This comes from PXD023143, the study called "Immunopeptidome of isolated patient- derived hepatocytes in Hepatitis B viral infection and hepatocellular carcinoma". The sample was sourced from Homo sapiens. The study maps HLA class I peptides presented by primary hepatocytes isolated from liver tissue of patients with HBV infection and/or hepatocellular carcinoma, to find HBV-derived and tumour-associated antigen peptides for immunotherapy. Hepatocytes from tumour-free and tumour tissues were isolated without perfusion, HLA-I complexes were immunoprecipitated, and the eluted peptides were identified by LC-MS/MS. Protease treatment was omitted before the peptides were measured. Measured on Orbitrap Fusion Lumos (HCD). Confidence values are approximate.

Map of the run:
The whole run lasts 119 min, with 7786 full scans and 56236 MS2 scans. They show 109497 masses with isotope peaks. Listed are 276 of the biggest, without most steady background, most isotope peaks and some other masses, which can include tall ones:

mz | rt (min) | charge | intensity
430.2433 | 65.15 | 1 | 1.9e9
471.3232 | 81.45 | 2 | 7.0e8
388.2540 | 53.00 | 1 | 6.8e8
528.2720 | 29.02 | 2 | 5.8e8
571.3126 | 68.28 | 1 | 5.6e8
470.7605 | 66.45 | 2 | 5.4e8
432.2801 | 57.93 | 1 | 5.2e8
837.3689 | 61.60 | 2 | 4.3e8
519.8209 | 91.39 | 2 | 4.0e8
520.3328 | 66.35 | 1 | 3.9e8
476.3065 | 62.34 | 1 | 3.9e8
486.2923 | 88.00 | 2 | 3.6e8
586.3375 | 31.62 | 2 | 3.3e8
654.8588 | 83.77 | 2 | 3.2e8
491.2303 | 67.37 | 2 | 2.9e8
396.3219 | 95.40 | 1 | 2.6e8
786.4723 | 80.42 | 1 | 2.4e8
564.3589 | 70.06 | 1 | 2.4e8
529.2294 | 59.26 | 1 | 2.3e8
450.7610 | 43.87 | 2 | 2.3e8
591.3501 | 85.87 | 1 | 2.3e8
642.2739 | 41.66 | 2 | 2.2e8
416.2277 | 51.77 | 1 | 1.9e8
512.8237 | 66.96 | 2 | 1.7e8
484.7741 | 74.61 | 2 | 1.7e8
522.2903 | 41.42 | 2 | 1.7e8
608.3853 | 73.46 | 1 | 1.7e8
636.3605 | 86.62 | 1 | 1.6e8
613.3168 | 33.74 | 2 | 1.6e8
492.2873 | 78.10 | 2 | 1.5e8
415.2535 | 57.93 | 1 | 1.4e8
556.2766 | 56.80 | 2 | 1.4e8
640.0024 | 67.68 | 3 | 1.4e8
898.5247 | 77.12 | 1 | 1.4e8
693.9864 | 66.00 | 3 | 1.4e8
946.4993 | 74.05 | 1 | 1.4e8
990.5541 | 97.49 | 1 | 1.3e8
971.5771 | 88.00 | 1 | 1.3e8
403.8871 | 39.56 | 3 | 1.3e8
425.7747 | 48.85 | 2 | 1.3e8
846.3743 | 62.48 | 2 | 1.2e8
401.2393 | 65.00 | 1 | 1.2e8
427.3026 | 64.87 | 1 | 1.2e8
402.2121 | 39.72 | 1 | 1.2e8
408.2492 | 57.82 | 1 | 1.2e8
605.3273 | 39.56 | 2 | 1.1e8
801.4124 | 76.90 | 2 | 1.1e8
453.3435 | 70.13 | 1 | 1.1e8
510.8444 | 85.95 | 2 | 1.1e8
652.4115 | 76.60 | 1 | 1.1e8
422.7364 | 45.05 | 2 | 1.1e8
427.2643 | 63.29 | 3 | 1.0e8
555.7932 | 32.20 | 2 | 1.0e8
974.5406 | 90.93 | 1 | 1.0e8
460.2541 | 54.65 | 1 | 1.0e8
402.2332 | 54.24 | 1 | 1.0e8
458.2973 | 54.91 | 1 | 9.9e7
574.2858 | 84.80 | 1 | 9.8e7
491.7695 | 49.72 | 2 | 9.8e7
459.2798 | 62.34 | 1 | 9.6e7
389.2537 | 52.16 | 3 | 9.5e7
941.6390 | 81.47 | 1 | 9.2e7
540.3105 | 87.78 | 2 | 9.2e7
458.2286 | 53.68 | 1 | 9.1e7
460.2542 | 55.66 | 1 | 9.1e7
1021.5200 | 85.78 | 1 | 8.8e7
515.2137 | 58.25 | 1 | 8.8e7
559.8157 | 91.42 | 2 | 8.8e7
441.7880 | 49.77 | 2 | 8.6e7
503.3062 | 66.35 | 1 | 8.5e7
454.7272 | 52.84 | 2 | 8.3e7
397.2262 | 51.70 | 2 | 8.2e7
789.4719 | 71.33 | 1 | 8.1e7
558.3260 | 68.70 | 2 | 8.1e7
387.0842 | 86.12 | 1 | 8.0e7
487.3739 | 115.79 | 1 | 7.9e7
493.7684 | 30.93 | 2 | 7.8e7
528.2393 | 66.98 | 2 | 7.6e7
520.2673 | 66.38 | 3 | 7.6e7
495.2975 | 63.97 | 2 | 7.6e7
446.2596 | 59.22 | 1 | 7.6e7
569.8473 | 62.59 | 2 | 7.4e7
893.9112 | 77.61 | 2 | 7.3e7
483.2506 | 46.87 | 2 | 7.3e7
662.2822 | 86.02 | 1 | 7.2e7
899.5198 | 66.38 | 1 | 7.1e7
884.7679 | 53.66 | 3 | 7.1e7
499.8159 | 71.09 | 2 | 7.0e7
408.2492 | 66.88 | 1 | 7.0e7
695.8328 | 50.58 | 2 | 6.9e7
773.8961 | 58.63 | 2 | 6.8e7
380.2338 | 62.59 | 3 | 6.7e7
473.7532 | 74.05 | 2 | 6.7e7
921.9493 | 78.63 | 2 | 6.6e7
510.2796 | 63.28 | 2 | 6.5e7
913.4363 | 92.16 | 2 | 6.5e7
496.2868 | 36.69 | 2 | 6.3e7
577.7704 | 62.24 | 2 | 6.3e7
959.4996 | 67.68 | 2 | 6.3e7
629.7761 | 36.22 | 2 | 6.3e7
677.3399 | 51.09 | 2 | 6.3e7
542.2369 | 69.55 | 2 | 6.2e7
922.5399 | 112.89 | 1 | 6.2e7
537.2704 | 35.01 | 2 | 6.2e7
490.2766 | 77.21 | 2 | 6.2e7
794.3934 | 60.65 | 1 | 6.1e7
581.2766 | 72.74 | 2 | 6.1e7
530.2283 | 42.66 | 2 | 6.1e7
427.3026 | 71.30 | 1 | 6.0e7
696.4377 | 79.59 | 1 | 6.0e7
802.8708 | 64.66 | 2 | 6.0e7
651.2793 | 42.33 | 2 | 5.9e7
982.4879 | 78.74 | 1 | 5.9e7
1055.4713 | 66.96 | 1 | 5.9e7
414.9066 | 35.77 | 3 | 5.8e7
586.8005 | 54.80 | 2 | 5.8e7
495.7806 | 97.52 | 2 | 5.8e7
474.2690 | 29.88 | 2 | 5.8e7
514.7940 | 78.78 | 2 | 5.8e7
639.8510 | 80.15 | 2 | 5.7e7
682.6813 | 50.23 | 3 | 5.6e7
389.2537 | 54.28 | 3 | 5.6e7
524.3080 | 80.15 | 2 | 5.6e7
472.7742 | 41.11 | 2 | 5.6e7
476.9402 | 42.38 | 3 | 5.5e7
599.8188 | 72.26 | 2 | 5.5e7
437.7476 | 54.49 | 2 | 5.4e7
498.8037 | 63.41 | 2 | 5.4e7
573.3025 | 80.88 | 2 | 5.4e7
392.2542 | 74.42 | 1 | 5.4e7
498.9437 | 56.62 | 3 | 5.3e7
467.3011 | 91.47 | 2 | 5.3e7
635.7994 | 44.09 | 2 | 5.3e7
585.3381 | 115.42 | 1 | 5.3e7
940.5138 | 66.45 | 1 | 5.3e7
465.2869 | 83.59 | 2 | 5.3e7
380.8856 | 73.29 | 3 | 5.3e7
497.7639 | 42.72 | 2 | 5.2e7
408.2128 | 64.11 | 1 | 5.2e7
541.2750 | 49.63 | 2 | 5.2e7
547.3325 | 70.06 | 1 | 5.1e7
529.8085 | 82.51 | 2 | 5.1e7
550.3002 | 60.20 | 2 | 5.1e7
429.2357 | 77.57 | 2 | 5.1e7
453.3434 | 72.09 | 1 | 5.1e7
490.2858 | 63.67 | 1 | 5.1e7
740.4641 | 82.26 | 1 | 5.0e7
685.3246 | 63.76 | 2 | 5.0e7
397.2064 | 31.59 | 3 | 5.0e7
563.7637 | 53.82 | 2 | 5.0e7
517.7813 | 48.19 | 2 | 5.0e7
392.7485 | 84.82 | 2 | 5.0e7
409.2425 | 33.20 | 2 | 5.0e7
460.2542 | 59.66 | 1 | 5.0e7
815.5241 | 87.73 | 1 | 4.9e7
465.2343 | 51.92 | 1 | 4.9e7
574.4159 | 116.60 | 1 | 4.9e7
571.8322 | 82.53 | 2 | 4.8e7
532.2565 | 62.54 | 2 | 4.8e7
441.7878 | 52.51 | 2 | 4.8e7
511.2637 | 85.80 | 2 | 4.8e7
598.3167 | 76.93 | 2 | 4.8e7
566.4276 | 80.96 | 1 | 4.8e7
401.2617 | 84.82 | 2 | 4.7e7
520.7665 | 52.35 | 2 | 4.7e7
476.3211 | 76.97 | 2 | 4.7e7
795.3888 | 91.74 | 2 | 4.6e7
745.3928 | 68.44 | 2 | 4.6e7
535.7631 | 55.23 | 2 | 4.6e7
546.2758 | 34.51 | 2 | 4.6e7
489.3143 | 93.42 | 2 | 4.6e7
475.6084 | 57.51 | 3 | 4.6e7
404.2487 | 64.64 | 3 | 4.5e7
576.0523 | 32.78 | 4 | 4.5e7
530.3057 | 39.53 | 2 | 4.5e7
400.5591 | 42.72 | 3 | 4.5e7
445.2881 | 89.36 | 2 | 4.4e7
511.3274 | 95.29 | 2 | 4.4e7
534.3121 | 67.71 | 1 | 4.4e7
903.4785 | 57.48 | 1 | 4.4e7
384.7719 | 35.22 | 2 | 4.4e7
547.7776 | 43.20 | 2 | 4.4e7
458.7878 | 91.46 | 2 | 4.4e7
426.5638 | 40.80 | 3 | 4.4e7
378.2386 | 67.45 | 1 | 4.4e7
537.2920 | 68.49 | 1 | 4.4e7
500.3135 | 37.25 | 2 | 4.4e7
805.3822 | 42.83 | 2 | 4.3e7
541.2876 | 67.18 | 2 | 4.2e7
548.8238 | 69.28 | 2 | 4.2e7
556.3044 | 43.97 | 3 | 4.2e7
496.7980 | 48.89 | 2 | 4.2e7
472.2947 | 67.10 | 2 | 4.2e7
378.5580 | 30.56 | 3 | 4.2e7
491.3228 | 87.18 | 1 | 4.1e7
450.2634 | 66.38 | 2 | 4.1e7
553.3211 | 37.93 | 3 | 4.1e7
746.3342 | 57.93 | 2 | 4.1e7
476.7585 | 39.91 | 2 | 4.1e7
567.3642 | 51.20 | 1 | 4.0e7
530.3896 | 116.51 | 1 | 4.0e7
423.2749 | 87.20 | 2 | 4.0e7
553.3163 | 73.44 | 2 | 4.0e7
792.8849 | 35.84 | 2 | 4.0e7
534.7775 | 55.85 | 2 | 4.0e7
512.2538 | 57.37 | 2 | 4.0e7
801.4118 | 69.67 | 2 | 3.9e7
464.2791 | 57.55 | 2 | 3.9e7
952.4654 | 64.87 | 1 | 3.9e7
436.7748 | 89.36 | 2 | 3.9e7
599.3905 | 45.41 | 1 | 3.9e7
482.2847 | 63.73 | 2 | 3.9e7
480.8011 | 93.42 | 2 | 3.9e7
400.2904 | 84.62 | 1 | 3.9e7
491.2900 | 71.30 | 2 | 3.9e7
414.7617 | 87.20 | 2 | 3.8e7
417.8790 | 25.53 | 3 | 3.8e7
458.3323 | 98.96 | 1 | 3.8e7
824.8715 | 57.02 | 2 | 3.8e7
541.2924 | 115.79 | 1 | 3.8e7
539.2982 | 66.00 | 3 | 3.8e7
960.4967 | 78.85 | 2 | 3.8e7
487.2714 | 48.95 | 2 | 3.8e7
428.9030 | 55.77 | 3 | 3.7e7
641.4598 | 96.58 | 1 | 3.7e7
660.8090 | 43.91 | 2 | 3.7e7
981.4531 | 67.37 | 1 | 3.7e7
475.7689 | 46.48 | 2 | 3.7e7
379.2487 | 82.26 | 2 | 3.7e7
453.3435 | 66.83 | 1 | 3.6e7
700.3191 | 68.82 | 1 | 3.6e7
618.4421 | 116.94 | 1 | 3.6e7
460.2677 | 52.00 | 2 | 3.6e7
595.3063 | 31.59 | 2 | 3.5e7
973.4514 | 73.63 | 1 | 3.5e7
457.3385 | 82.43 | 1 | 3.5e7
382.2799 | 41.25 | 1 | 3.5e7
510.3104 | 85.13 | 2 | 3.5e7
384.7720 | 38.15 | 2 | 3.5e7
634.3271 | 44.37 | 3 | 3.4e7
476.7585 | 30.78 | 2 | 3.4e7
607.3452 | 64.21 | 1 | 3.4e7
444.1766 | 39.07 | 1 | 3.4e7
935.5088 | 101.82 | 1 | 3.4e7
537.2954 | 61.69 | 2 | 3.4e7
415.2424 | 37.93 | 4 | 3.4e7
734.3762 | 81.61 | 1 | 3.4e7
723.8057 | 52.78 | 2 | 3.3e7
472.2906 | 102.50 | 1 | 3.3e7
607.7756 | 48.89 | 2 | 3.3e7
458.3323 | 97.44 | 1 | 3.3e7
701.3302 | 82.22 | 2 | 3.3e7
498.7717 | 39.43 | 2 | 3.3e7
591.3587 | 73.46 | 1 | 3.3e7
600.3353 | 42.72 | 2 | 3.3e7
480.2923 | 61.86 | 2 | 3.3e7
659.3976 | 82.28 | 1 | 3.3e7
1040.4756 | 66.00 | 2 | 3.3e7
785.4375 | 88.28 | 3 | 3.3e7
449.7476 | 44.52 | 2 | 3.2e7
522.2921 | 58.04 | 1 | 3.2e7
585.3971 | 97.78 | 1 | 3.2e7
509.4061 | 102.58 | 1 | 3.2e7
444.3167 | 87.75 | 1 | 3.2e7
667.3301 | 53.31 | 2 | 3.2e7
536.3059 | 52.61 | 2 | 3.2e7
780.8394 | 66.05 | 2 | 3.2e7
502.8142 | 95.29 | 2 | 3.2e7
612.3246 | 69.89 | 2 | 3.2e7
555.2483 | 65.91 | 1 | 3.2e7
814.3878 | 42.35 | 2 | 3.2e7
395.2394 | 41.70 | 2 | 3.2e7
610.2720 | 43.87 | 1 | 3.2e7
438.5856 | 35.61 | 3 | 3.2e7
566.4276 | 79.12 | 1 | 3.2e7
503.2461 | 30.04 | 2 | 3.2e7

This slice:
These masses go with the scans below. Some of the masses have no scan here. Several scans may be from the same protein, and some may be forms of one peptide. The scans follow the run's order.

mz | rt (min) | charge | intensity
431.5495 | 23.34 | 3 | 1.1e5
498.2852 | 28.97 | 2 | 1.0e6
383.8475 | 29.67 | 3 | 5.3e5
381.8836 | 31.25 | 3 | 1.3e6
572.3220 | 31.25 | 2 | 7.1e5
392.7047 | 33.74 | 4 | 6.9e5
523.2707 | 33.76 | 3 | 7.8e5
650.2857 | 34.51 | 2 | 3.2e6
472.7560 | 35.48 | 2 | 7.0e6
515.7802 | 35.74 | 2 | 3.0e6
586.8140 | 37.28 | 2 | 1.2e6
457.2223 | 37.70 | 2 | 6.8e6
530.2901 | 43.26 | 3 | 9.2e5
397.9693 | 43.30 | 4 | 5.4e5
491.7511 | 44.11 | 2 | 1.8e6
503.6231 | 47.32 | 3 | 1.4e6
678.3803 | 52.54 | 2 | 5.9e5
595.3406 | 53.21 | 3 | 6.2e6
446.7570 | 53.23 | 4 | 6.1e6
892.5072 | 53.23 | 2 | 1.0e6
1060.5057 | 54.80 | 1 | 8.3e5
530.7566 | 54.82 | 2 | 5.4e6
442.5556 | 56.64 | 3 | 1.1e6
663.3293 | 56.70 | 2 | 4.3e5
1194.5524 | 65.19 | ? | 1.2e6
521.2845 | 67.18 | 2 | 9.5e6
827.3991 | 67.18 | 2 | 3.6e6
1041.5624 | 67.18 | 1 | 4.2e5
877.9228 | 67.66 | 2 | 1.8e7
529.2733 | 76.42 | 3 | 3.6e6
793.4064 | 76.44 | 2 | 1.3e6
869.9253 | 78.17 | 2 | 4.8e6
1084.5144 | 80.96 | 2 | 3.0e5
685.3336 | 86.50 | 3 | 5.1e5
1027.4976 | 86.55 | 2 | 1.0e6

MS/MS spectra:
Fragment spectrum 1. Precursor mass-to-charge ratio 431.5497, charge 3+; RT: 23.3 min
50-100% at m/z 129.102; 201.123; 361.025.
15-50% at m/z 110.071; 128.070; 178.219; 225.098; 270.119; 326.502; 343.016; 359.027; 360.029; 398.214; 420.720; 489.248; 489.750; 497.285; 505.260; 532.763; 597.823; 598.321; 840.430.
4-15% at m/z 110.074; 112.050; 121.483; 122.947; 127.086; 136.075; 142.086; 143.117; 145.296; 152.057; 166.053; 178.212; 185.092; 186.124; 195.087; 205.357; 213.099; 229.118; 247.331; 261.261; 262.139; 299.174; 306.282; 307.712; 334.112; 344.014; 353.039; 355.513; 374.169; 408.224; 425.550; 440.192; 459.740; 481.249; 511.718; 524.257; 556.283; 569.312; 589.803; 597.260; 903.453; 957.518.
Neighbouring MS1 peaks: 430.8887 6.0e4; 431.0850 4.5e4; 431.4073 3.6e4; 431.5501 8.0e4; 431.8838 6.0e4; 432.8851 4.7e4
Labelled peaks: 213.099 y2 | 270.119 y3 | 398.214 y4 | 497.285 y5 | 840.430 y9 | 420.720 y9++ | 489.248 y10++ | 326.502 y10+++ | 532.763 y11++ | 355.513 y11+++ | 229.118 b2 | 597.260 b6 | 195.087 y2-H2O | 201.123 a2 | 425.550 precursor-H2O+++ | 299.174 int AQV | 110.071 imm(H) | 489.750 y10++ iso1
Sequence: DLSHGSAQVKGHG
Probability: 0.99

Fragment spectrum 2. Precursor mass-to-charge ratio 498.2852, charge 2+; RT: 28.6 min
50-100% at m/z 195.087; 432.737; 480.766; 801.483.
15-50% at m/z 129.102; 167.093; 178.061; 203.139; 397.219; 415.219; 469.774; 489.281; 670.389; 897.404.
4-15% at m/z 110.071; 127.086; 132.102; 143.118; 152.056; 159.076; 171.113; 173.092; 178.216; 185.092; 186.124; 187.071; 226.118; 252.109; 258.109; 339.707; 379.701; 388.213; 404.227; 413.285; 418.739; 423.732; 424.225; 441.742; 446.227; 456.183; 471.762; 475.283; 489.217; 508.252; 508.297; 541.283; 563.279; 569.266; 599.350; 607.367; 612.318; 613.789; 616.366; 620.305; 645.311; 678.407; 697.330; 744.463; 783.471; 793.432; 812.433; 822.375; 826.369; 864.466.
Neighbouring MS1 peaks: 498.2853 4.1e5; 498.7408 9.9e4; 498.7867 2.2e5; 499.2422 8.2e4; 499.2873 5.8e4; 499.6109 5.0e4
Labelled peaks: 132.102 y1 | 203.139 y2 | 616.366 y6 | 744.463 y7 | 801.483 y8 | 469.774 y9++ | 195.087 b2 | 252.109 b3 | 508.297 b5 | 607.367 b6 | 678.407 b7 | 339.707 b7++ | 793.432 b8 | 397.219 b8++ | 864.466 b9 | 432.737 b9++ | 783.471 y8-H2O | 388.213 b8-H2O++ | 423.732 b9-H2O++ | 424.225 b9-NH3++ | 167.093 a2 | 489.281 precursor-H2O++ | 143.118 int VA-CO | 159.076 int AD-CO | 171.113 int VA | 186.124 int GK | 187.071 int AD | 258.109 int ADA | 413.285 int GKKV | 110.071 imm(H)
Sequence: GHGKKVADAL
Probability: 0.99

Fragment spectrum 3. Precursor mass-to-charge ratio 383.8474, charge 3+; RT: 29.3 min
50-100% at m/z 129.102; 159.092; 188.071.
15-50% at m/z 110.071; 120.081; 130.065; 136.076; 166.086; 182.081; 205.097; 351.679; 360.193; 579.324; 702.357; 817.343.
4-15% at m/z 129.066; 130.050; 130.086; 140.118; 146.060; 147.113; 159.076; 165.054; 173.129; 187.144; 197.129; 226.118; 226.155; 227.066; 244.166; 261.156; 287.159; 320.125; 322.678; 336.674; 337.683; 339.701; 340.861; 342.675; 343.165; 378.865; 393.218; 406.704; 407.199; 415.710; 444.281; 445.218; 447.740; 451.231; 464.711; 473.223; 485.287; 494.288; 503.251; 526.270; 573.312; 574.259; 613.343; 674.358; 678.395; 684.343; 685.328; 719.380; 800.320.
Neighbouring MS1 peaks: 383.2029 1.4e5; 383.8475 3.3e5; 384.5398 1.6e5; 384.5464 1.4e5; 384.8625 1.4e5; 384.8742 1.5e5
Labelled peaks: 205.097 y1 | 320.125 y2 | 573.312 b6 | 287.159 b6++ | 702.357 b7 | 351.679 b7++ | 415.710 b8++ | 473.223 b9++ | 684.343 b7-H2O | 685.328 b7-NH3 | 342.675 b7-H2O++ | 343.165 b7-NH3++ | 406.704 b8-H2O++ | 407.199 b8-NH3++ | 464.711 b9-NH3++ | 674.358 a7 | 159.092 imm(W)
Sequence: KSRGSGEQDW
Probability: 0.90

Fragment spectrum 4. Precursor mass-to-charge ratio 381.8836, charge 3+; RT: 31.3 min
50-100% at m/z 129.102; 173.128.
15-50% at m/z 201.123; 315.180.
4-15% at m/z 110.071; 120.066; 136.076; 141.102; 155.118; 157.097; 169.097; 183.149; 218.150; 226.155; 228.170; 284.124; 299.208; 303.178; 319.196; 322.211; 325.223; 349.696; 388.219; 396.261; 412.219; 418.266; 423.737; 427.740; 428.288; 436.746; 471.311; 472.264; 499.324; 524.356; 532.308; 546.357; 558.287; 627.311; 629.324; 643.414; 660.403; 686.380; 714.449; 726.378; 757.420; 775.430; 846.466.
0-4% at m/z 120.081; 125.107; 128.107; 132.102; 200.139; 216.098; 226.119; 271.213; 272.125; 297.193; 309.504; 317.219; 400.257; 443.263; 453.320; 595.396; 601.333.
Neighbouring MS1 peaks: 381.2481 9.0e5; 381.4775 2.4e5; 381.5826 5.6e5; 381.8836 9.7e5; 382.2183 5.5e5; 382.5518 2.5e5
Labelled peaks: 218.150 y2 | 317.219 y3 | 532.308 y5 | 660.403 y6 | 775.430 y7 | 388.219 y7++ | 846.466 y8 | 423.737 y8++ | 472.264 y9++ | 315.180 y9+++ | 201.123 b2 | 200.139 y2-H2O | 299.208 y3-H2O | 757.420 y7-H2O | 173.128 a2 | 284.124 int PAD | 412.219 int PADK | 443.263 int KTNV | 627.311 int PADKTN
Sequence: LSPADKTNVKA
Probability: 0.95
Further peaks fit a co-eluting peptide: SLKVAPKVKAT (3+, m/z 381.25): 120.066 y1 | 319.196 y3 | 418.266 y4 | 428.288 b4 | 499.324 b5 | 546.357 y5 | 643.414 y6 | 714.449 y7

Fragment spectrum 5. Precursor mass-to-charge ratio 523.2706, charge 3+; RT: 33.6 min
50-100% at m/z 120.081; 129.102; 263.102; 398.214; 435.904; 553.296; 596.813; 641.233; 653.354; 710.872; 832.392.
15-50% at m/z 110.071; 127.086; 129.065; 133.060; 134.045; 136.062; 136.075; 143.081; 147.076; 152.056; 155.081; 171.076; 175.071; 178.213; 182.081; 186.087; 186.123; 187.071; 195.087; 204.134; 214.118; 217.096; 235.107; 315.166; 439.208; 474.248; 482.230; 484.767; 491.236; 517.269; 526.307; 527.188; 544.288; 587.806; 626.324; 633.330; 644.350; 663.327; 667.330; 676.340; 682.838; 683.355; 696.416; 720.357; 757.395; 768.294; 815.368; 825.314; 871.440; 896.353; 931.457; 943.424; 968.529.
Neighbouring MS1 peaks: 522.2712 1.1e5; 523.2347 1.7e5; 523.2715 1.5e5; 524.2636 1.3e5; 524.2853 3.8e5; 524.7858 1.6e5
Labelled peaks: 204.134 y2 | 398.214 y4 | 526.307 y5 | 968.529 y10 | 484.767 y10++ | 553.296 y11++ | 596.813 y12++ | 653.354 y13++ | 435.904 y13+++ | 710.872 y14++ | 474.248 y14+++ | 263.102 b2 | 815.368 b8 | 943.424 b9 | 682.838 b13++ | 129.102 y1-H2O | 186.123 y2-H2O | 544.288 y11-H2O++ | 587.806 y12-H2O++ | 644.350 y13-H2O++ | 235.107 a2 | 517.269 precursor-H2O+++ | 110.071 imm(H) | 120.081 imm(F)
Sequence: FDLSHGSAQVKGHGK
Probability: 0.99

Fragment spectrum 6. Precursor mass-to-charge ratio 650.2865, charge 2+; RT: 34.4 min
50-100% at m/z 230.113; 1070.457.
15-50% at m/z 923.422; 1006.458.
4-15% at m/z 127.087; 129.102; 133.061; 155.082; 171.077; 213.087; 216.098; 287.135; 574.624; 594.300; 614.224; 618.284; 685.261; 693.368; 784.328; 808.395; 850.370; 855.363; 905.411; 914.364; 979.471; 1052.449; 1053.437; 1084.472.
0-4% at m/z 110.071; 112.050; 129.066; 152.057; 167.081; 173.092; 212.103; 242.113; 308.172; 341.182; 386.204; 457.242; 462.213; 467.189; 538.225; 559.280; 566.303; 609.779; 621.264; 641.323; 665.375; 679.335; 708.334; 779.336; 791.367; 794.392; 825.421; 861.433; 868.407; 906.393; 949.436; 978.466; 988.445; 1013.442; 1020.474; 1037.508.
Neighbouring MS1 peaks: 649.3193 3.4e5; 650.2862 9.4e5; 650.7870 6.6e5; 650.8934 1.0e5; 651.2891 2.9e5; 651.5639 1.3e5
Labelled peaks: 133.061 y1 | 230.113 y2 | 914.364 y8 | 1013.442 y9 | 1084.472 y10 | 216.098 b2 | 287.135 b3 | 386.204 b4 | 457.242 b5 | 594.300 b6 | 693.368 b7 | 808.395 b8 | 923.422 b9 | 462.213 b9++ | 1070.457 b10 | 212.103 y2-H2O | 213.087 y2-NH3 | 779.336 y7-CH4SO | 850.370 y8-CH4SO | 949.436 y9-CH4SO | 1020.474 y10-CH4SO | 791.367 b8-NH3 | 905.411 b9-H2O | 906.393 b9-NH3 | 1006.458 b10-CH4SO | 1052.449 b10-H2O | 1053.437 b10-NH3 | 566.303 a6 | 665.375 a7 | 618.284 precursor-CH4SO++ | 308.172 int VAH | 467.189 int HVDD | 110.071 imm(H)
Sequence: TNAVAHVDDM(ox)PN
Probability: 0.99

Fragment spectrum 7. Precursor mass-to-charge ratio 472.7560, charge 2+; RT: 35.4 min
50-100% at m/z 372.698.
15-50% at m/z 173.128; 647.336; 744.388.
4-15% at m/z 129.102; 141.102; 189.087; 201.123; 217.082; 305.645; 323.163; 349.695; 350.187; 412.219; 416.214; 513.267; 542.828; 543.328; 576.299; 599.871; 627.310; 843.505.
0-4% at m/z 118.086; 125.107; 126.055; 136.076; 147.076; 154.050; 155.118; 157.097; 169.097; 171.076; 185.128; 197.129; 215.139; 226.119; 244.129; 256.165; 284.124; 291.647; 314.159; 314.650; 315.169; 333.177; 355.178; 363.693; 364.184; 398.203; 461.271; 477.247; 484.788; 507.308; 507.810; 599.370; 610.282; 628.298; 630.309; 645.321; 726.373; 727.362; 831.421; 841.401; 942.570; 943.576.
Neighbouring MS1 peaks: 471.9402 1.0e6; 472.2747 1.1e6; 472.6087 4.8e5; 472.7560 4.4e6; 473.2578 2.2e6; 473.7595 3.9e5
Compared with scan 4, this peptide measures about 199.13 Da lighter. Recurring here: that scan's b2. Shifted by that mass: that scan's y3 to 118.086 (y1 here), y5 to 333.177 (y3 here), y6 to 461.271 (y4 here), y7 to 576.299 (y5 here), y8 to 647.336 (y6 here).
Labelled peaks: 118.086 y1 | 333.177 y3 | 461.271 y4 | 576.299 y5 | 647.336 y6 | 744.388 y7 | 372.698 y7++ | 831.421 y8 | 416.214 y8++ | 201.123 b2 | 315.169 y3-H2O | 630.309 y6-NH3 | 726.373 y7-H2O | 727.362 y7-NH3 | 363.693 y7-H2O++ | 364.184 y7-NH3++ | 173.128 a2 | 141.102 int PA-CO | 169.097 int PA | 244.129 int DK | 284.124 int PAD | 412.219 int PADK | 513.267 int PADKT | 627.310 int PADKTN
Sequence: LSPADKTNV
Probability: 0.99

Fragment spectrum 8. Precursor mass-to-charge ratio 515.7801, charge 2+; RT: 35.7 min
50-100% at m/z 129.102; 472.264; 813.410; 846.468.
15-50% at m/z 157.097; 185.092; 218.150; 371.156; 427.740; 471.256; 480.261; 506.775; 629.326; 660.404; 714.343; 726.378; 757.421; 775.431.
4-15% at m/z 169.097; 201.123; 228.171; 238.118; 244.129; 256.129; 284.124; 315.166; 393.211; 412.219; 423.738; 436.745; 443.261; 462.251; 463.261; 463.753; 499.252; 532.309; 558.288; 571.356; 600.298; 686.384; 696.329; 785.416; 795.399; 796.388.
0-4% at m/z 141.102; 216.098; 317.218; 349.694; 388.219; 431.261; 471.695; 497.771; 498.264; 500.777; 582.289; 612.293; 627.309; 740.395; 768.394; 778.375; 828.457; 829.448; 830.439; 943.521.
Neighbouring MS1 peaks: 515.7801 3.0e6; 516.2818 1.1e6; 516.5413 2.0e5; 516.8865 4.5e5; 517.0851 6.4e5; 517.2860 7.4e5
Compared with scan 4, this peptide measures about 113.08 Da lighter. Recurring here: that scan's y3, y5, y6, y7, y7++, y8, y8++ and y9++.
Labelled peaks: 218.150 y2 | 317.218 y3 | 431.261 y4 | 532.309 y5 | 660.404 y6 | 775.431 y7 | 388.219 y7++ | 846.468 y8 | 423.738 y8++ | 943.521 y9 | 472.264 y9++ | 185.092 b2 | 256.129 b3 | 371.156 b4 | 499.252 b5 | 600.298 b6 | 714.343 b7 | 813.410 b8 | 471.256 b9++ | 201.123 y2-NH3 | 757.421 y7-H2O | 828.457 y8-H2O | 829.448 y8-NH3 | 463.261 y9-H2O++ | 463.753 y9-NH3++ | 238.118 b3-H2O | 582.289 b6-H2O | 696.329 b7-H2O | 795.399 b8-H2O | 796.388 b8-NH3 | 462.251 b9-H2O++ | 157.097 a2 | 785.416 a8 | 506.775 precursor-H2O++ | 141.102 int PA-CO | 169.097 int PA | 216.098 int TN | 228.171 int VK | 244.129 int DK | 284.124 int PAD | 315.166 int ADK | 412.219 int PADK | 443.261 int KTNV | 627.309 int PADKTN
Sequence: SPADKTNVKA
Probability: 0.99

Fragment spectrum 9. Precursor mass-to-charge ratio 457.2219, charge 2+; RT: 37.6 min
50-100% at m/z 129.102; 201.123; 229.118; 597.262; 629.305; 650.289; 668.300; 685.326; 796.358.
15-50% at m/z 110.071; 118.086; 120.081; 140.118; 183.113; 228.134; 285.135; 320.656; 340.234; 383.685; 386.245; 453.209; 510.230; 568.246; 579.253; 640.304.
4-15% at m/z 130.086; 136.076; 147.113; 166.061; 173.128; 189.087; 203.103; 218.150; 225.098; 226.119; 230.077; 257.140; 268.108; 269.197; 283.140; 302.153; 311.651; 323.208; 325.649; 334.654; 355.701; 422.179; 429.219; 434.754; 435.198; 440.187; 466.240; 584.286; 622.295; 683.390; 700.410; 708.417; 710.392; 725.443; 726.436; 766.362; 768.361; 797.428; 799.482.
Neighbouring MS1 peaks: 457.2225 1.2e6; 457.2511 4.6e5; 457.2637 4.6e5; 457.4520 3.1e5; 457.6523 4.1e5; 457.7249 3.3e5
Compared with scan 1, this peptide measures about 379.20 Da lighter. Recurring here: scan 1's b2 and b6. Shifted by that mass: that scan's y5 to 118.086 (y1 here).
Labelled peaks: 118.086 y1 | 685.326 y7 | 229.118 b2 | 453.209 b4 | 510.230 b5 | 597.262 b6 | 668.300 b7 | 334.654 b7++ | 796.358 b8 | 228.134 y2-H2O | 435.198 b4-H2O | 579.253 b6-H2O | 650.289 b7-H2O | 325.649 b7-H2O++ | 201.123 a2 | 640.304 a7 | 768.361 a8 | 225.098 int SH | 110.071 imm(H)
Sequence: DLSHGSAQV
Probability: 0.99

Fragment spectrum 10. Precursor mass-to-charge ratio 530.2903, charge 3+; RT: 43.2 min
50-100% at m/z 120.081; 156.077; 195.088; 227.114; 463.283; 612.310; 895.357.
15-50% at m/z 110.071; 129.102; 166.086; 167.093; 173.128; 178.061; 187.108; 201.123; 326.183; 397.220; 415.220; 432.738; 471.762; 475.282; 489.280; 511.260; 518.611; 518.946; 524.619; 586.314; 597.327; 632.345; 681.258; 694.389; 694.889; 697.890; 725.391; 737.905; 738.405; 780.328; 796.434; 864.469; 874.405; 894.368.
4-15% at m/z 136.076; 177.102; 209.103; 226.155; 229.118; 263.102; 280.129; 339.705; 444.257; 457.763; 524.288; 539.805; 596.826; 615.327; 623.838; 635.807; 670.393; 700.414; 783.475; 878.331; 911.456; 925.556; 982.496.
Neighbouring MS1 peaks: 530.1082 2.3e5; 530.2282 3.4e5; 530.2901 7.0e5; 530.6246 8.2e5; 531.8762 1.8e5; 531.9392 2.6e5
Relative to scan 2, this peptide measures about 593.29 Da heavier. Shared peaks include scan 2's b2, b7++, b9 and b9++. Shifted by that mass: that scan's y1 to 725.391 (y7 here), y2 to 796.434 (y8 here).
Labelled peaks: 156.077 y1 | 227.114 y2 | 326.183 y3 | 397.220 y4 | 511.260 y5 | 612.310 y6 | 725.391 y7 | 796.434 y8 | 911.456 y9 | 982.496 y10 | 697.890 y14++ | 195.088 b2 | 339.705 b7++ | 864.469 b9 | 432.738 b9++ | 489.280 b10++ | 539.805 b11++ | 596.826 b12++ | 632.345 b13++ | 209.103 y2-H2O | 167.093 a2 | 524.288 precursor-H2O+++ | 524.619 precursor-NH3+++ | 110.071 imm(H) | 597.327 b12++ iso1
Sequence: GHGKKVADALTNAVAH
Probability: 0.99

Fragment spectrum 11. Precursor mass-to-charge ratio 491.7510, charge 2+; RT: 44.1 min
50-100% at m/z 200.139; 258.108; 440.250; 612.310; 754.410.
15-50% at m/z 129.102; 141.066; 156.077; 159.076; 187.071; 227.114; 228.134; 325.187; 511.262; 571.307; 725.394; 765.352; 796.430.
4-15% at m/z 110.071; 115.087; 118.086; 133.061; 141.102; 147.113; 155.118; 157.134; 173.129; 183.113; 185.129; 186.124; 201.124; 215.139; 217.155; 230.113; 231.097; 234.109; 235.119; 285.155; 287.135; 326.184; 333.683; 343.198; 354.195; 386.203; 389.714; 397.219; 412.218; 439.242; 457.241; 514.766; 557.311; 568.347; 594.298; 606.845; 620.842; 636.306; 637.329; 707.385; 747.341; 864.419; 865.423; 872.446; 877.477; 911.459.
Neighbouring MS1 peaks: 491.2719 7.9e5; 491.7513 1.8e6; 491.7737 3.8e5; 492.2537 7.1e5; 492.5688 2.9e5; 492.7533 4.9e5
Relative to scan 10, this peptide measures about 606.36 Da lighter. The peaks in common include scan 10's y2, y3, y4, y5, y6, y7, y8 and y9. Shifted by that mass: scan 10's b9 to 258.108 (b3 here).
Labelled peaks: 156.077 y1 | 227.114 y2 | 326.184 y3 | 397.219 y4 | 511.262 y5 | 612.310 y6 | 725.394 y7 | 796.430 y8 | 911.459 y9 | 187.071 b2 | 258.108 b3 | 594.298 y6-H2O | 707.385 y7-H2O | 354.195 y7-H2O++ | 389.714 y8-H2O++ | 159.076 a2 | 230.113 a3 | 287.135 int TNA | 386.203 int TNAV | 110.071 imm(H)
Sequence: ADALTNAVAH
Probability: 0.99
Further peaks fit a co-eluting peptide: NIGEKPPQV (2+, m/z 491.27): 118.086 y1 | 228.134 b2 | 285.155 b3 | 343.198 y3 | 440.250 y4 | 568.347 y5 | 754.410 y7

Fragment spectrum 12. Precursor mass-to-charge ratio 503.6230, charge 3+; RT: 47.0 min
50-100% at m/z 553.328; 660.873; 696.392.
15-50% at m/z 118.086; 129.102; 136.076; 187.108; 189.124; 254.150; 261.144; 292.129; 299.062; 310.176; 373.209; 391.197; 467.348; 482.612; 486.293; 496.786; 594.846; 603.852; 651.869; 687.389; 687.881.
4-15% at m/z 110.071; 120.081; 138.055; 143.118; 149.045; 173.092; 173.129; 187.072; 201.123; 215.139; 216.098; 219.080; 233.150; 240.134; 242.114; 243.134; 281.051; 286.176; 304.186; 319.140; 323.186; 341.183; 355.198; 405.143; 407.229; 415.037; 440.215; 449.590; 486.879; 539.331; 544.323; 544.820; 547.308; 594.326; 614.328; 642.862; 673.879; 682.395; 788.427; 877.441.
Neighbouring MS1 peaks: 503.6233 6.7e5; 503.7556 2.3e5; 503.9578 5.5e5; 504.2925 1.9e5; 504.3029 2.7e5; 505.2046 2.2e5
Labelled peaks: 118.086 y1 | 189.124 y2 | 323.186 b3 | 496.786 b10++ | 553.328 b11++ | 603.852 b12++ | 660.873 b13++ | 696.392 b14++ | 544.323 b11-H2O++ | 544.820 b11-NH3++ | 594.846 b12-H2O++ | 651.869 b13-H2O++ | 687.389 b14-H2O++ | 687.881 b14-NH3++ | 187.072 int AD | 215.139 int LT | 216.098 int TN | 286.176 int ALT | 110.071 imm(H)
Sequence: KGHGKKVADALTNAV
Probability: 0.90

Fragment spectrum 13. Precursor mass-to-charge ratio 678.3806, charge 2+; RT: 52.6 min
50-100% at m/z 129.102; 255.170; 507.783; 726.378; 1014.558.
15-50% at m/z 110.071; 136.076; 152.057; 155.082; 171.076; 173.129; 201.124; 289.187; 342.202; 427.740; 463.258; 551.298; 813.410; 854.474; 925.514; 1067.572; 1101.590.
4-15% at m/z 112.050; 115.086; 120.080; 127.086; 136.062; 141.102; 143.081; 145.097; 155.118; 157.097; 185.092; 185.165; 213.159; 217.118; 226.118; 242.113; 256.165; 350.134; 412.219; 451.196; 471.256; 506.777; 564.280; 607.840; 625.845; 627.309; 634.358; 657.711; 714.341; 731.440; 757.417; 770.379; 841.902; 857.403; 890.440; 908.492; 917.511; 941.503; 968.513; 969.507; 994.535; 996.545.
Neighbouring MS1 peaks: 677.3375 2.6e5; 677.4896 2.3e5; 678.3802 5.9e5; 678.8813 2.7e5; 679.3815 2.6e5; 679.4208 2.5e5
Labelled peaks: 289.187 y3 | 731.440 y7 | 917.511 y9 | 1014.558 y10 | 507.783 y10++ | 1101.590 y11 | 551.298 y11++ | 607.840 y12++ | 255.170 b2 | 342.202 b3 | 427.740 b8++ | 968.513 b9 | 1067.572 b10 | 143.081 y2-H2O | 996.545 y10-H2O | 412.219 int PADK | 627.309 int PADKTN
Sequence: (ac)-VLSPADKTNVKAA
Probability: 0.99

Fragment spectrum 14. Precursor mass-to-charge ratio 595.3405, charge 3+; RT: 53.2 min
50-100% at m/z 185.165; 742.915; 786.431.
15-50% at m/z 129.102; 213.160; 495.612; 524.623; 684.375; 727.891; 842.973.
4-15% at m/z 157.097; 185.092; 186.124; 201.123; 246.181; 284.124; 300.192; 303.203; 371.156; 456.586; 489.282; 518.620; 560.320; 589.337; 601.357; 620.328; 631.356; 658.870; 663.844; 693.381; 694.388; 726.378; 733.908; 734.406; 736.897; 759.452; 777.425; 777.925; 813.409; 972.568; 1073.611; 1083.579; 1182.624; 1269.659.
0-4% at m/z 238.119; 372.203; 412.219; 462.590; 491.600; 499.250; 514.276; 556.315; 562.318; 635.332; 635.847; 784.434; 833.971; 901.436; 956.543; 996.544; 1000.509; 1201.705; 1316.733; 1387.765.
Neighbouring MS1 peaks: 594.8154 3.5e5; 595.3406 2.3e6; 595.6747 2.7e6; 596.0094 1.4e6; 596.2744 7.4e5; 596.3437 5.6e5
Labelled peaks: 246.181 y2 | 303.203 y3 | 489.282 y4 | 560.320 y5 | 631.356 y6 | 759.452 y7 | 972.568 y9 | 1073.611 y10 | 1201.705 y11 | 601.357 y11++ | 1316.733 y12 | 658.870 y12++ | 1387.765 y13 | 694.388 y13++ | 742.915 y14++ | 495.612 y14+++ | 786.431 y15++ | 524.623 y15+++ | 842.973 y16++ | 562.318 y16+++ | 213.160 b2 | 300.192 b3 | 833.971 b16++ | 733.908 y14-H2O++ | 734.406 y14-NH3++ | 777.425 y15-H2O++ | 777.925 y15-NH3++ | 185.165 a2 | 589.337 precursor-H2O+++ | 157.097 int SP-CO | 185.092 int SP | 186.124 int GK | 201.123 int LS | 284.124 int PAD | 371.156 int SPAD | 372.203 int WGK | 412.219 int PADK
Sequence: VLSPADKTNVKAAWGKV
Probability: 0.99

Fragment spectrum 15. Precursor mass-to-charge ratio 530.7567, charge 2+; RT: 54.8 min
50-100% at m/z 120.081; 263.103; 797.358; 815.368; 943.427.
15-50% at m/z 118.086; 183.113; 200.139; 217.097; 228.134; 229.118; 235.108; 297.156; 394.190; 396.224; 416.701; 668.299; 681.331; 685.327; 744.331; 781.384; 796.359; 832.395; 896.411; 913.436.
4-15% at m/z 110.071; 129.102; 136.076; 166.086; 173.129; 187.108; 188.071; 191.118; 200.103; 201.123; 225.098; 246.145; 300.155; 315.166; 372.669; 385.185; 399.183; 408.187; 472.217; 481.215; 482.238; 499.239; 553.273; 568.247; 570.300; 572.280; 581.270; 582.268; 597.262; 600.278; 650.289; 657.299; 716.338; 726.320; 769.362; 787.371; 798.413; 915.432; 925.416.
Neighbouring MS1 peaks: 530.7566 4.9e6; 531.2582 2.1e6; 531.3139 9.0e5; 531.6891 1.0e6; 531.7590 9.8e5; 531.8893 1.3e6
Compared with scan 9, the neutral mass is about 147.07 Da heavier. Shared peaks include that scan's y1 and y7. Moved by the same mass, divided by the ion's charge: scan 9's b4 to 600.278 (b5 here), b5 to 657.299 (b6 here), b6 to 744.331 (b7 here), b7 to 815.368 (b8 here), b7++ to 408.187 (b8++ here).
Labelled peaks: 118.086 y1 | 246.145 y2 | 685.327 y7 | 798.413 y8 | 913.436 y9 | 263.103 b2 | 600.278 b5 | 657.299 b6 | 744.331 b7 | 372.669 b7++ | 815.368 b8 | 408.187 b8++ | 943.427 b9 | 472.217 b9++ | 228.134 y2-H2O | 229.118 y2-NH3 | 300.155 y3-NH3 | 581.270 y6-NH3 | 668.299 y7-NH3 | 781.384 y8-NH3 | 896.411 y9-NH3 | 582.268 b5-H2O | 726.320 b7-H2O | 797.358 b8-H2O | 399.183 b8-H2O++ | 925.416 b9-H2O | 235.108 a2 | 572.280 a5 | 716.338 a7 | 787.371 a8 | 915.432 a9 | 173.129 int LS-CO | 183.113 int LS-H2O | 200.103 int AQ | 201.123 int LS | 225.098 int SH | 110.071 imm(H) | 120.081 imm(F)
Sequence: FDLSHGSAQV
Probability: 0.99

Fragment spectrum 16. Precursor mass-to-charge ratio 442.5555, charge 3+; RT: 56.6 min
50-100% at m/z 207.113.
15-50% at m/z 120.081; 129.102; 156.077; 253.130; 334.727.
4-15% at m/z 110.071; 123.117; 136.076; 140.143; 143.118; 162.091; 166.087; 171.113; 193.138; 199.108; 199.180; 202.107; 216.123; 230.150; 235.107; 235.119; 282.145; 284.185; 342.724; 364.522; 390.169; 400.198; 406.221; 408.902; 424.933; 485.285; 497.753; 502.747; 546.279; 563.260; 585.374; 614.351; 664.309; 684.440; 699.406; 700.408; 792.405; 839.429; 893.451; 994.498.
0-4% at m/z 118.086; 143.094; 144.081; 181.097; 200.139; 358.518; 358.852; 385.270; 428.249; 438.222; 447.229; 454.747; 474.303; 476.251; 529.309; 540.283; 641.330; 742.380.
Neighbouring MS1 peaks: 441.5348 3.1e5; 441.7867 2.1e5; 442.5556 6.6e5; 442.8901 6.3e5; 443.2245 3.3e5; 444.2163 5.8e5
Labelled peaks: 156.077 y1 | 253.130 y2 | 400.198 y3 | 563.260 y4 | 664.309 y5 | 792.405 y6 | 893.451 y7 | 447.229 y7++ | 994.498 y8 | 497.753 y8++ | 546.279 y9++ | 364.522 y9+++ | 235.107 b2 | 235.119 y2-H2O | 438.222 y7-H2O++ | 207.113 a2 | 171.113 int PT-CO | 181.097 int PT-H2O | 199.108 int PT | 230.150 int TK | 428.249 int PTTK | 540.283 int KTYF | 110.071 imm(H) | 120.081 imm(F) | 136.076 imm(Y)
Sequence: SFPTTKTYFPH
Probability: 0.99

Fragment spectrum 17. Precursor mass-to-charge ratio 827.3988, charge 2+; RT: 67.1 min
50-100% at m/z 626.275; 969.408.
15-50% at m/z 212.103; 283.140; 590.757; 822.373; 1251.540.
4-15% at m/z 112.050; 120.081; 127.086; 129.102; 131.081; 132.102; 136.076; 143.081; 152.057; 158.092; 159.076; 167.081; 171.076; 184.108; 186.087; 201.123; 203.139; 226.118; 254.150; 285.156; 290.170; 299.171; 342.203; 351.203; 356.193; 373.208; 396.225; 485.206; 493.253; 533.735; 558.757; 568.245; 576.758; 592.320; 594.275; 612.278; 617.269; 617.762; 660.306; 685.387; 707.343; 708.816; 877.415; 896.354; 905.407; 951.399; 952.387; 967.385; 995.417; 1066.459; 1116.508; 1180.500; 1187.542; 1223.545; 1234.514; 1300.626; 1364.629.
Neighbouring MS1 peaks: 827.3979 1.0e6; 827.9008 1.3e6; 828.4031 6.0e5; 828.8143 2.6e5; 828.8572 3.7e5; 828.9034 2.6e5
Labelled peaks: 132.102 y1 | 203.139 y2 | 290.170 y3 | 685.387 y7 | 186.087 b2 | 285.156 b3 | 356.193 b4 | 493.253 b5 | 592.320 b6 | 707.343 b7 | 822.373 b8 | 969.408 b9 | 485.206 b9++ | 1066.459 b10 | 533.735 b10++ | 1180.500 b11 | 590.757 b11++ | 1251.540 b12 | 626.275 b12++ | 1364.629 b13 | 905.407 b9-CH4SO | 951.399 b9-H2O | 952.387 b9-NH3 | 1116.508 b11-CH4SO | 1187.542 b12-CH4SO | 1234.514 b12-NH3 | 617.269 b12-H2O++ | 617.762 b12-NH3++ | 1300.626 b13-CH4SO | 158.092 a2 | 1223.545 a12 | 131.081 int SA-CO | 159.076 int SA | 184.108 int PN-CO | 201.123 int LS | 212.103 int PN | 283.140 int PNA | 299.171 int NAL | 396.225 int PNAL
Sequence: NAVAHVDDM(ox)PNALSAL
Probability: 0.99

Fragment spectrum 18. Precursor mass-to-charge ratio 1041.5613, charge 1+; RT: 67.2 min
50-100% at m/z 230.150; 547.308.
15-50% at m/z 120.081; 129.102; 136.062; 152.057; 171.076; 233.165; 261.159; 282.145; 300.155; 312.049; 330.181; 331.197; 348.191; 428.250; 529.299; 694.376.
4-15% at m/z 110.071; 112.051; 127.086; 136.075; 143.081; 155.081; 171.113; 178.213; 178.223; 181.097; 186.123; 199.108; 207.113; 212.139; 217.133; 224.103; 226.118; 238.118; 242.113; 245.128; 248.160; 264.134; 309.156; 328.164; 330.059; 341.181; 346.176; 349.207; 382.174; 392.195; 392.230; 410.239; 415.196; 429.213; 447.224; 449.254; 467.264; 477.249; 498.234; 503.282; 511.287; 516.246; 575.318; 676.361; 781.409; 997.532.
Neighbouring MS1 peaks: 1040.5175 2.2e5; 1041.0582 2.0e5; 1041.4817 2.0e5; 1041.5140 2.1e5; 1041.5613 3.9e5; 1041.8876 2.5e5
Labelled peaks: 248.160 y2 | 349.207 y3 | 547.308 y5 | 694.376 y6 | 781.409 y7 | 261.159 b2 | 348.191 b3 | 230.150 y2-H2O | 331.197 y3-H2O | 529.299 y5-H2O | 676.361 y6-H2O | 477.249 b4-H2O | 233.165 a2 | 282.145 int PTT-H2O | 300.155 int PTT | 328.164 int FPT-H2O | 346.176 int FPT | 428.250 int PTTK | 447.224 int FPTT | 120.081 imm(F)
Sequence: FLSFPTTKT
Probability: 0.99

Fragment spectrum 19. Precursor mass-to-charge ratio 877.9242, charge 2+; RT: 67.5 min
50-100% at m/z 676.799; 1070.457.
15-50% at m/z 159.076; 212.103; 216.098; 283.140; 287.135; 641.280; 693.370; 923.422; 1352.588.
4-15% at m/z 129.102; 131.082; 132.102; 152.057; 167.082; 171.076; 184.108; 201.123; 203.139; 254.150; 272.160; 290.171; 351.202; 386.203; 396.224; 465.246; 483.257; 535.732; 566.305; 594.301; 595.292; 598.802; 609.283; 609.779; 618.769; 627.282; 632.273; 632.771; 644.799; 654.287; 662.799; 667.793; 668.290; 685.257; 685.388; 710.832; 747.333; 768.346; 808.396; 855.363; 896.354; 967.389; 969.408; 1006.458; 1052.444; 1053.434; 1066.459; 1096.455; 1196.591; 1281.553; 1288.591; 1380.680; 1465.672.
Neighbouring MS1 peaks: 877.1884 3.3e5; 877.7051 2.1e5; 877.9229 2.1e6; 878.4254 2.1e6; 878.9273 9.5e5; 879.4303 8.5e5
Relative to scan 17, the neutral mass is about 101.05 Da heavier. Recurring here: that scan's y1, y2, y3 and y7. Moved by the same mass: that scan's b2 to 287.135 (b3 here), b3 to 386.203 (b4 here), b5 to 594.301 (b6 here), b6 to 693.370 (b7 here), b7 to 808.396 (b8 here).
Labelled peaks: 132.102 y1 | 203.139 y2 | 290.171 y3 | 685.388 y7 | 216.098 b2 | 287.135 b3 | 386.203 b4 | 594.301 b6 | 693.370 b7 | 808.396 b8 | 923.422 b9 | 1070.457 b10 | 535.732 b10++ | 1281.553 b12 | 641.280 b12++ | 1352.588 b13 | 676.799 b13++ | 1465.672 b14 | 272.160 y3-H2O | 1006.458 b10-CH4SO | 1052.444 b10-H2O | 1053.434 b10-NH3 | 632.273 b12-H2O++ | 632.771 b12-NH3++ | 1288.591 b13-CH4SO | 667.793 b13-H2O++ | 668.290 b13-NH3++ | 768.346 b15-NH3++ | 566.305 a6 | 131.082 int SA-CO | 159.076 int SA | 184.108 int PN-CO | 201.123 int LS | 212.103 int PN | 283.140 int PNA | 396.224 int PNAL | 483.257 int PNALS
Sequence: TNAVAHVDDM(ox)PNALSAL
Probability: 0.99

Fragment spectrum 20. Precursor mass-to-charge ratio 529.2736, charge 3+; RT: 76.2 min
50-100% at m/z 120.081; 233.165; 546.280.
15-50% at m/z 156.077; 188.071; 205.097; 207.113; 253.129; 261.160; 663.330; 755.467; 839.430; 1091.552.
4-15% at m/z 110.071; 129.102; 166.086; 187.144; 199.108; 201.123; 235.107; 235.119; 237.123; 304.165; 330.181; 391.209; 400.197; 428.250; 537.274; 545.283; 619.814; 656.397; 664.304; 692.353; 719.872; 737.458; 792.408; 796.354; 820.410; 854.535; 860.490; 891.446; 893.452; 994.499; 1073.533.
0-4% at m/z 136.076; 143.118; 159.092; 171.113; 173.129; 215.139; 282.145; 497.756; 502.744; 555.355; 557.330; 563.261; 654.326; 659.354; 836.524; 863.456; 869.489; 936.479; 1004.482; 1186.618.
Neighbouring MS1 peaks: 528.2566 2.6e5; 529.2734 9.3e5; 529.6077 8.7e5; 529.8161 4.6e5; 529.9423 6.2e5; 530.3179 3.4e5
Compared with scan 16, the neutral mass is about 260.15 Da heavier. Recurring here: scan 16's y3, y4, y5, y6, y7, y8, y8++ and y9++.
Labelled peaks: 156.077 y1 | 253.129 y2 | 400.197 y3 | 563.261 y4 | 664.304 y5 | 792.408 y6 | 893.452 y7 | 994.499 y8 | 497.756 y8++ | 1091.552 y9 | 546.280 y9++ | 619.814 y10++ | 663.330 y11++ | 719.872 y12++ | 261.160 b2 | 1186.618 b10 | 235.119 y2-H2O | 1073.533 y9-H2O | 537.274 y9-H2O++ | 654.326 y11-H2O++ | 330.181 b3-H2O | 233.165 a2 | 171.113 int PT-CO | 173.129 int LS-CO | 199.108 int PT | 201.123 int LS | 207.113 int SF-CO | 235.107 int SF | 428.250 int PTTK | 110.071 imm(H) | 120.081 imm(F) | 136.076 imm(Y)
Sequence: FLSFPTTKTYFPH
Probability: 0.99

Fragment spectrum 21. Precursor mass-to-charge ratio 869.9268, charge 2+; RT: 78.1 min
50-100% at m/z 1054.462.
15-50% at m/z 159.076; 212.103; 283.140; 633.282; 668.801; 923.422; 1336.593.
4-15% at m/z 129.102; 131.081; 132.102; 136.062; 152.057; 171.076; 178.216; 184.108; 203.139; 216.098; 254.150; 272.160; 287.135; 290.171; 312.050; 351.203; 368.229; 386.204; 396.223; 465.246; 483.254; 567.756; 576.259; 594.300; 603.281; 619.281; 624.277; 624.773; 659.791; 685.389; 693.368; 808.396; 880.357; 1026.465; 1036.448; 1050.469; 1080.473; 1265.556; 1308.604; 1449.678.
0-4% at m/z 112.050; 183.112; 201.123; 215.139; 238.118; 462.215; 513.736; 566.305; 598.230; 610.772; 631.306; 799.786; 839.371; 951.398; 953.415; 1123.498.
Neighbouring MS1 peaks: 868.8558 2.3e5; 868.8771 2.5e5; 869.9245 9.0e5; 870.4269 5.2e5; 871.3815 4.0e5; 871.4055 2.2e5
Against scan 19, this peptide measures about 15.99 Da lighter. Shared peaks include scan 19's b6, b7, b8, b9, y1, y2, y3 and y7. Moved by the same mass, divided by the ion's charge: that scan's b10 to 1054.462, b12 to 1265.556, b12++ to 633.282, b13 to 1336.593, b13++ to 668.801.
Labelled peaks: 132.102 y1 | 203.139 y2 | 290.171 y3 | 685.389 y7 | 216.098 b2 | 287.135 b3 | 386.204 b4 | 594.300 b6 | 693.368 b7 | 808.396 b8 | 923.422 b9 | 462.215 b9++ | 1054.462 b10 | 576.259 b11++ | 1265.556 b12 | 633.282 b12++ | 1336.593 b13 | 668.801 b13++ | 1449.678 b14 | 272.160 y3-H2O | 1036.448 b10-H2O | 624.277 b12-H2O++ | 624.773 b12-NH3++ | 659.791 b13-H2O++ | 566.305 a6 | 1026.465 a10 | 1308.604 a13 | 131.081 int SA-CO | 159.076 int SA | 183.112 int LS-H2O | 184.108 int PN-CO | 201.123 int LS | 212.103 int PN | 283.140 int PNA | 396.223 int PNAL | 483.254 int PNALS
Sequence: TNAVAHVDDMPNALSAL
Probability: 0.99

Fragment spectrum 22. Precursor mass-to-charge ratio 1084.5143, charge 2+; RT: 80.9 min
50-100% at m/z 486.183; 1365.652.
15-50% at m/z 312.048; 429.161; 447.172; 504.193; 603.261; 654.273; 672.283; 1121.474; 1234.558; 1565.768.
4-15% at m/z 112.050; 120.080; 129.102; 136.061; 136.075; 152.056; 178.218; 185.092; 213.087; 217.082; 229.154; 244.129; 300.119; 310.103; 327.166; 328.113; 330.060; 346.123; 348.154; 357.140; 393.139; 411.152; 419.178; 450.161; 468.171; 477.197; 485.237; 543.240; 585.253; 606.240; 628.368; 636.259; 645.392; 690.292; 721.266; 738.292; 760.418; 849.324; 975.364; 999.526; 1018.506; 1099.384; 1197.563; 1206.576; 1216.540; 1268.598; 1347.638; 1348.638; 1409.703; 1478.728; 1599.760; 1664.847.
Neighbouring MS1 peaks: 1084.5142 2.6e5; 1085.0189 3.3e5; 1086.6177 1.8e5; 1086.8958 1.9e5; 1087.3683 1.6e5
Labelled peaks: 645.392 y6 | 760.418 y7 | 1018.506 y9 | 1268.598 y11 | 1365.652 y12 | 1478.728 y13 | 1565.768 y14 | 1664.847 y15 | 346.123 b3 | 447.172 b4 | 504.193 b5 | 603.261 b6 | 690.292 b7 | 628.368 y6-NH3 | 1347.638 y12-H2O | 213.087 b2-H2O | 328.113 b3-H2O | 429.161 b4-H2O | 486.183 b5-H2O | 585.253 b6-H2O | 672.283 b7-H2O | 419.178 a4 | 185.092 int PS | 217.082 int TD | 244.129 int GVS | 348.154 int PSY | 477.197 int PSYE | 606.240 int PSYEE | 721.266 int PSYEED | 136.075 imm(Y) | 1348.638 y12-H2O iso1
Sequence: (ac)-STDTGVSLPSYEEDQGSKLI
Probability: 0.99

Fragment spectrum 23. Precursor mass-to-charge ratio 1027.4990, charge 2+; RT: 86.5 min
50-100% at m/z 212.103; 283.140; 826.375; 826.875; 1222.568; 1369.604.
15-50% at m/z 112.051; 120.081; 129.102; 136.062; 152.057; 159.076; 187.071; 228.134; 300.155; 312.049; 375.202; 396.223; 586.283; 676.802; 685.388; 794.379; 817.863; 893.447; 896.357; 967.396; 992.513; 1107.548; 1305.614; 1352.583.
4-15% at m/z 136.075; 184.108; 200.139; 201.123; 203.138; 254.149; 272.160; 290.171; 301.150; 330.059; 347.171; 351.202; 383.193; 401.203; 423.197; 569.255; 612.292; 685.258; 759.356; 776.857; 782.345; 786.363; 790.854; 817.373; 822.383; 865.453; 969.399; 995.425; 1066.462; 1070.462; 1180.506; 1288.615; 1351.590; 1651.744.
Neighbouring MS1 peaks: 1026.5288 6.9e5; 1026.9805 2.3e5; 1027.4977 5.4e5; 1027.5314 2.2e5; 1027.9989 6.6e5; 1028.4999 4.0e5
Compared with scan 19, the neutral mass is about 299.15 Da heavier. Shared peaks include that scan's y2, y3 and y7. Shifted by that mass: that scan's b3 to 586.283 (b6 here), b6 to 893.447 (b9 here), b7 to 992.513 (b10 here), b8 to 1107.548 (b11 here), b9 to 1222.568 (b12 here).
Labelled peaks: 203.138 y2 | 290.171 y3 | 685.388 y7 | 187.071 b2 | 300.155 b3 | 401.203 b4 | 586.283 b6 | 893.447 b9 | 992.513 b10 | 1107.548 b11 | 1222.568 b12 | 1369.604 b13 | 790.854 b15++ | 1651.744 b16 | 826.375 b16++ | 383.193 b4-H2O | 569.255 b6-NH3 | 1305.614 b13-CH4SO | 1351.590 b13-H2O | 1352.583 b13-NH3 | 782.345 b15-NH3++ | 817.373 b16-H2O++ | 817.863 b16-NH3++ | 159.076 a2 | 272.160 a3 | 865.453 a9 | 184.108 int PN-CO | 201.123 int LS | 212.103 int PN | 283.140 int PNA | 396.223 int PNAL | 423.197 int AHVD | 826.875 b16++ iso1
Sequence: DALTNAVAHVDDM(ox)PNALSAL
Probability: 0.99

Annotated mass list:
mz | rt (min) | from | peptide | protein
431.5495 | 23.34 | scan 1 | DLSHGSAQVKGHG | HBA1 (or a close relative)
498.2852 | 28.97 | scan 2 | GHGKKVADAL | HBA1 (or a close relative)
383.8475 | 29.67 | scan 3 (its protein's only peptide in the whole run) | KSRGSGEQDW | IRF2BP2 (rests on one peptide)
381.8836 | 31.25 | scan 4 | LSPADKTNVKA | HBA1 (or a close relative)
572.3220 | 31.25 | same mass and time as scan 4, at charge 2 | LSPADKTNVKA | HBA1 (or a close relative)
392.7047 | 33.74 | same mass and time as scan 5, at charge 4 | FDLSHGSAQVKGHGK | HBA1 (or a close relative)
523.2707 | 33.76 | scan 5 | FDLSHGSAQVKGHGK | HBA1 (or a close relative)
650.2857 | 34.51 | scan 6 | TNAVAHVDDM(ox)PN | HBA1 (or a close relative)
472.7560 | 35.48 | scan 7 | LSPADKTNV | HBA1 (or a close relative)
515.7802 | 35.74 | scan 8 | SPADKTNVKA | HBA1 (or a close relative)
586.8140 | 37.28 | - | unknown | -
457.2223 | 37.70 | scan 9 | DLSHGSAQV | HBA1 (or a close relative)
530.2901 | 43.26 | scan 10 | GHGKKVADALTNAVAH | HBA1 (or a close relative)
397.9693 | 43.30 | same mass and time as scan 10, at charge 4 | GHGKKVADALTNAVAH | HBA1 (or a close relative)
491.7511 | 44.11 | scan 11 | ADALTNAVAH | HBA1 (or a close relative)
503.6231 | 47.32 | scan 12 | KGHGKKVADALTNAV | HBA1 (or a close relative)
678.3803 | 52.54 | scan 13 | (ac)-VLSPADKTNVKAA | HBA1 (or a close relative)
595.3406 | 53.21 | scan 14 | VLSPADKTNVKAAWGKV | HBA1 (or a close relative)
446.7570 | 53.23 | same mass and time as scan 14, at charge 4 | VLSPADKTNVKAAWGKV | HBA1 (or a close relative)
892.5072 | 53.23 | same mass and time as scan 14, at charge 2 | VLSPADKTNVKAAWGKV | HBA1 (or a close relative)
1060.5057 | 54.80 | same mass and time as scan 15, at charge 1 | FDLSHGSAQV | HBA1 (or a close relative)
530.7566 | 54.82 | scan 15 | FDLSHGSAQV | HBA1 (or a close relative)
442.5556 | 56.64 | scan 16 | SFPTTKTYFPH | HBA1 (or a close relative)
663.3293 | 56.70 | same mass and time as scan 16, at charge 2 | SFPTTKTYFPH | HBA1 (or a close relative)
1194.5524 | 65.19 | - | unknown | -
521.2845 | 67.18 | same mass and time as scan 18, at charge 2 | FLSFPTTKT | HBA1 (or a close relative)
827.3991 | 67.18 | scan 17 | NAVAHVDDM(ox)PNALSAL | HBA1 (or a close relative)
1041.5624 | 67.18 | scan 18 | FLSFPTTKT | HBA1 (or a close relative)
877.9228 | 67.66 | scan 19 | TNAVAHVDDM(ox)PNALSAL | HBA1 (or a close relative)
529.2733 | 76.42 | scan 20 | FLSFPTTKTYFPH | HBA1 (or a close relative)
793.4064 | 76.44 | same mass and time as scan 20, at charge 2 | FLSFPTTKTYFPH | HBA1 (or a close relative)
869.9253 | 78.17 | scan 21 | TNAVAHVDDMPNALSAL | HBA1 (or a close relative)
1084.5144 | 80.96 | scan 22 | (ac)-STDTGVSLPSYEEDQGSKLI | HIGD1A
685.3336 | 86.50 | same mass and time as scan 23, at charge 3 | DALTNAVAHVDDM(ox)PNALSAL | HBA1 (or a close relative)
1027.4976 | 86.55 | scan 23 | DALTNAVAHVDDM(ox)PNALSAL | HBA1 (or a close relative)

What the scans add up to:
- Scans 1, 2, 4, 5, 6, 7, 8, 9, 10, 11, 12, 13, 14, 15, 16, 17, 18, 19, 20, 21 and 23: 20 peptides of Hemoglobin subunit alpha (HBA1, P69905). These scans cover residues 2-18 and 34-84 of its 142 residues.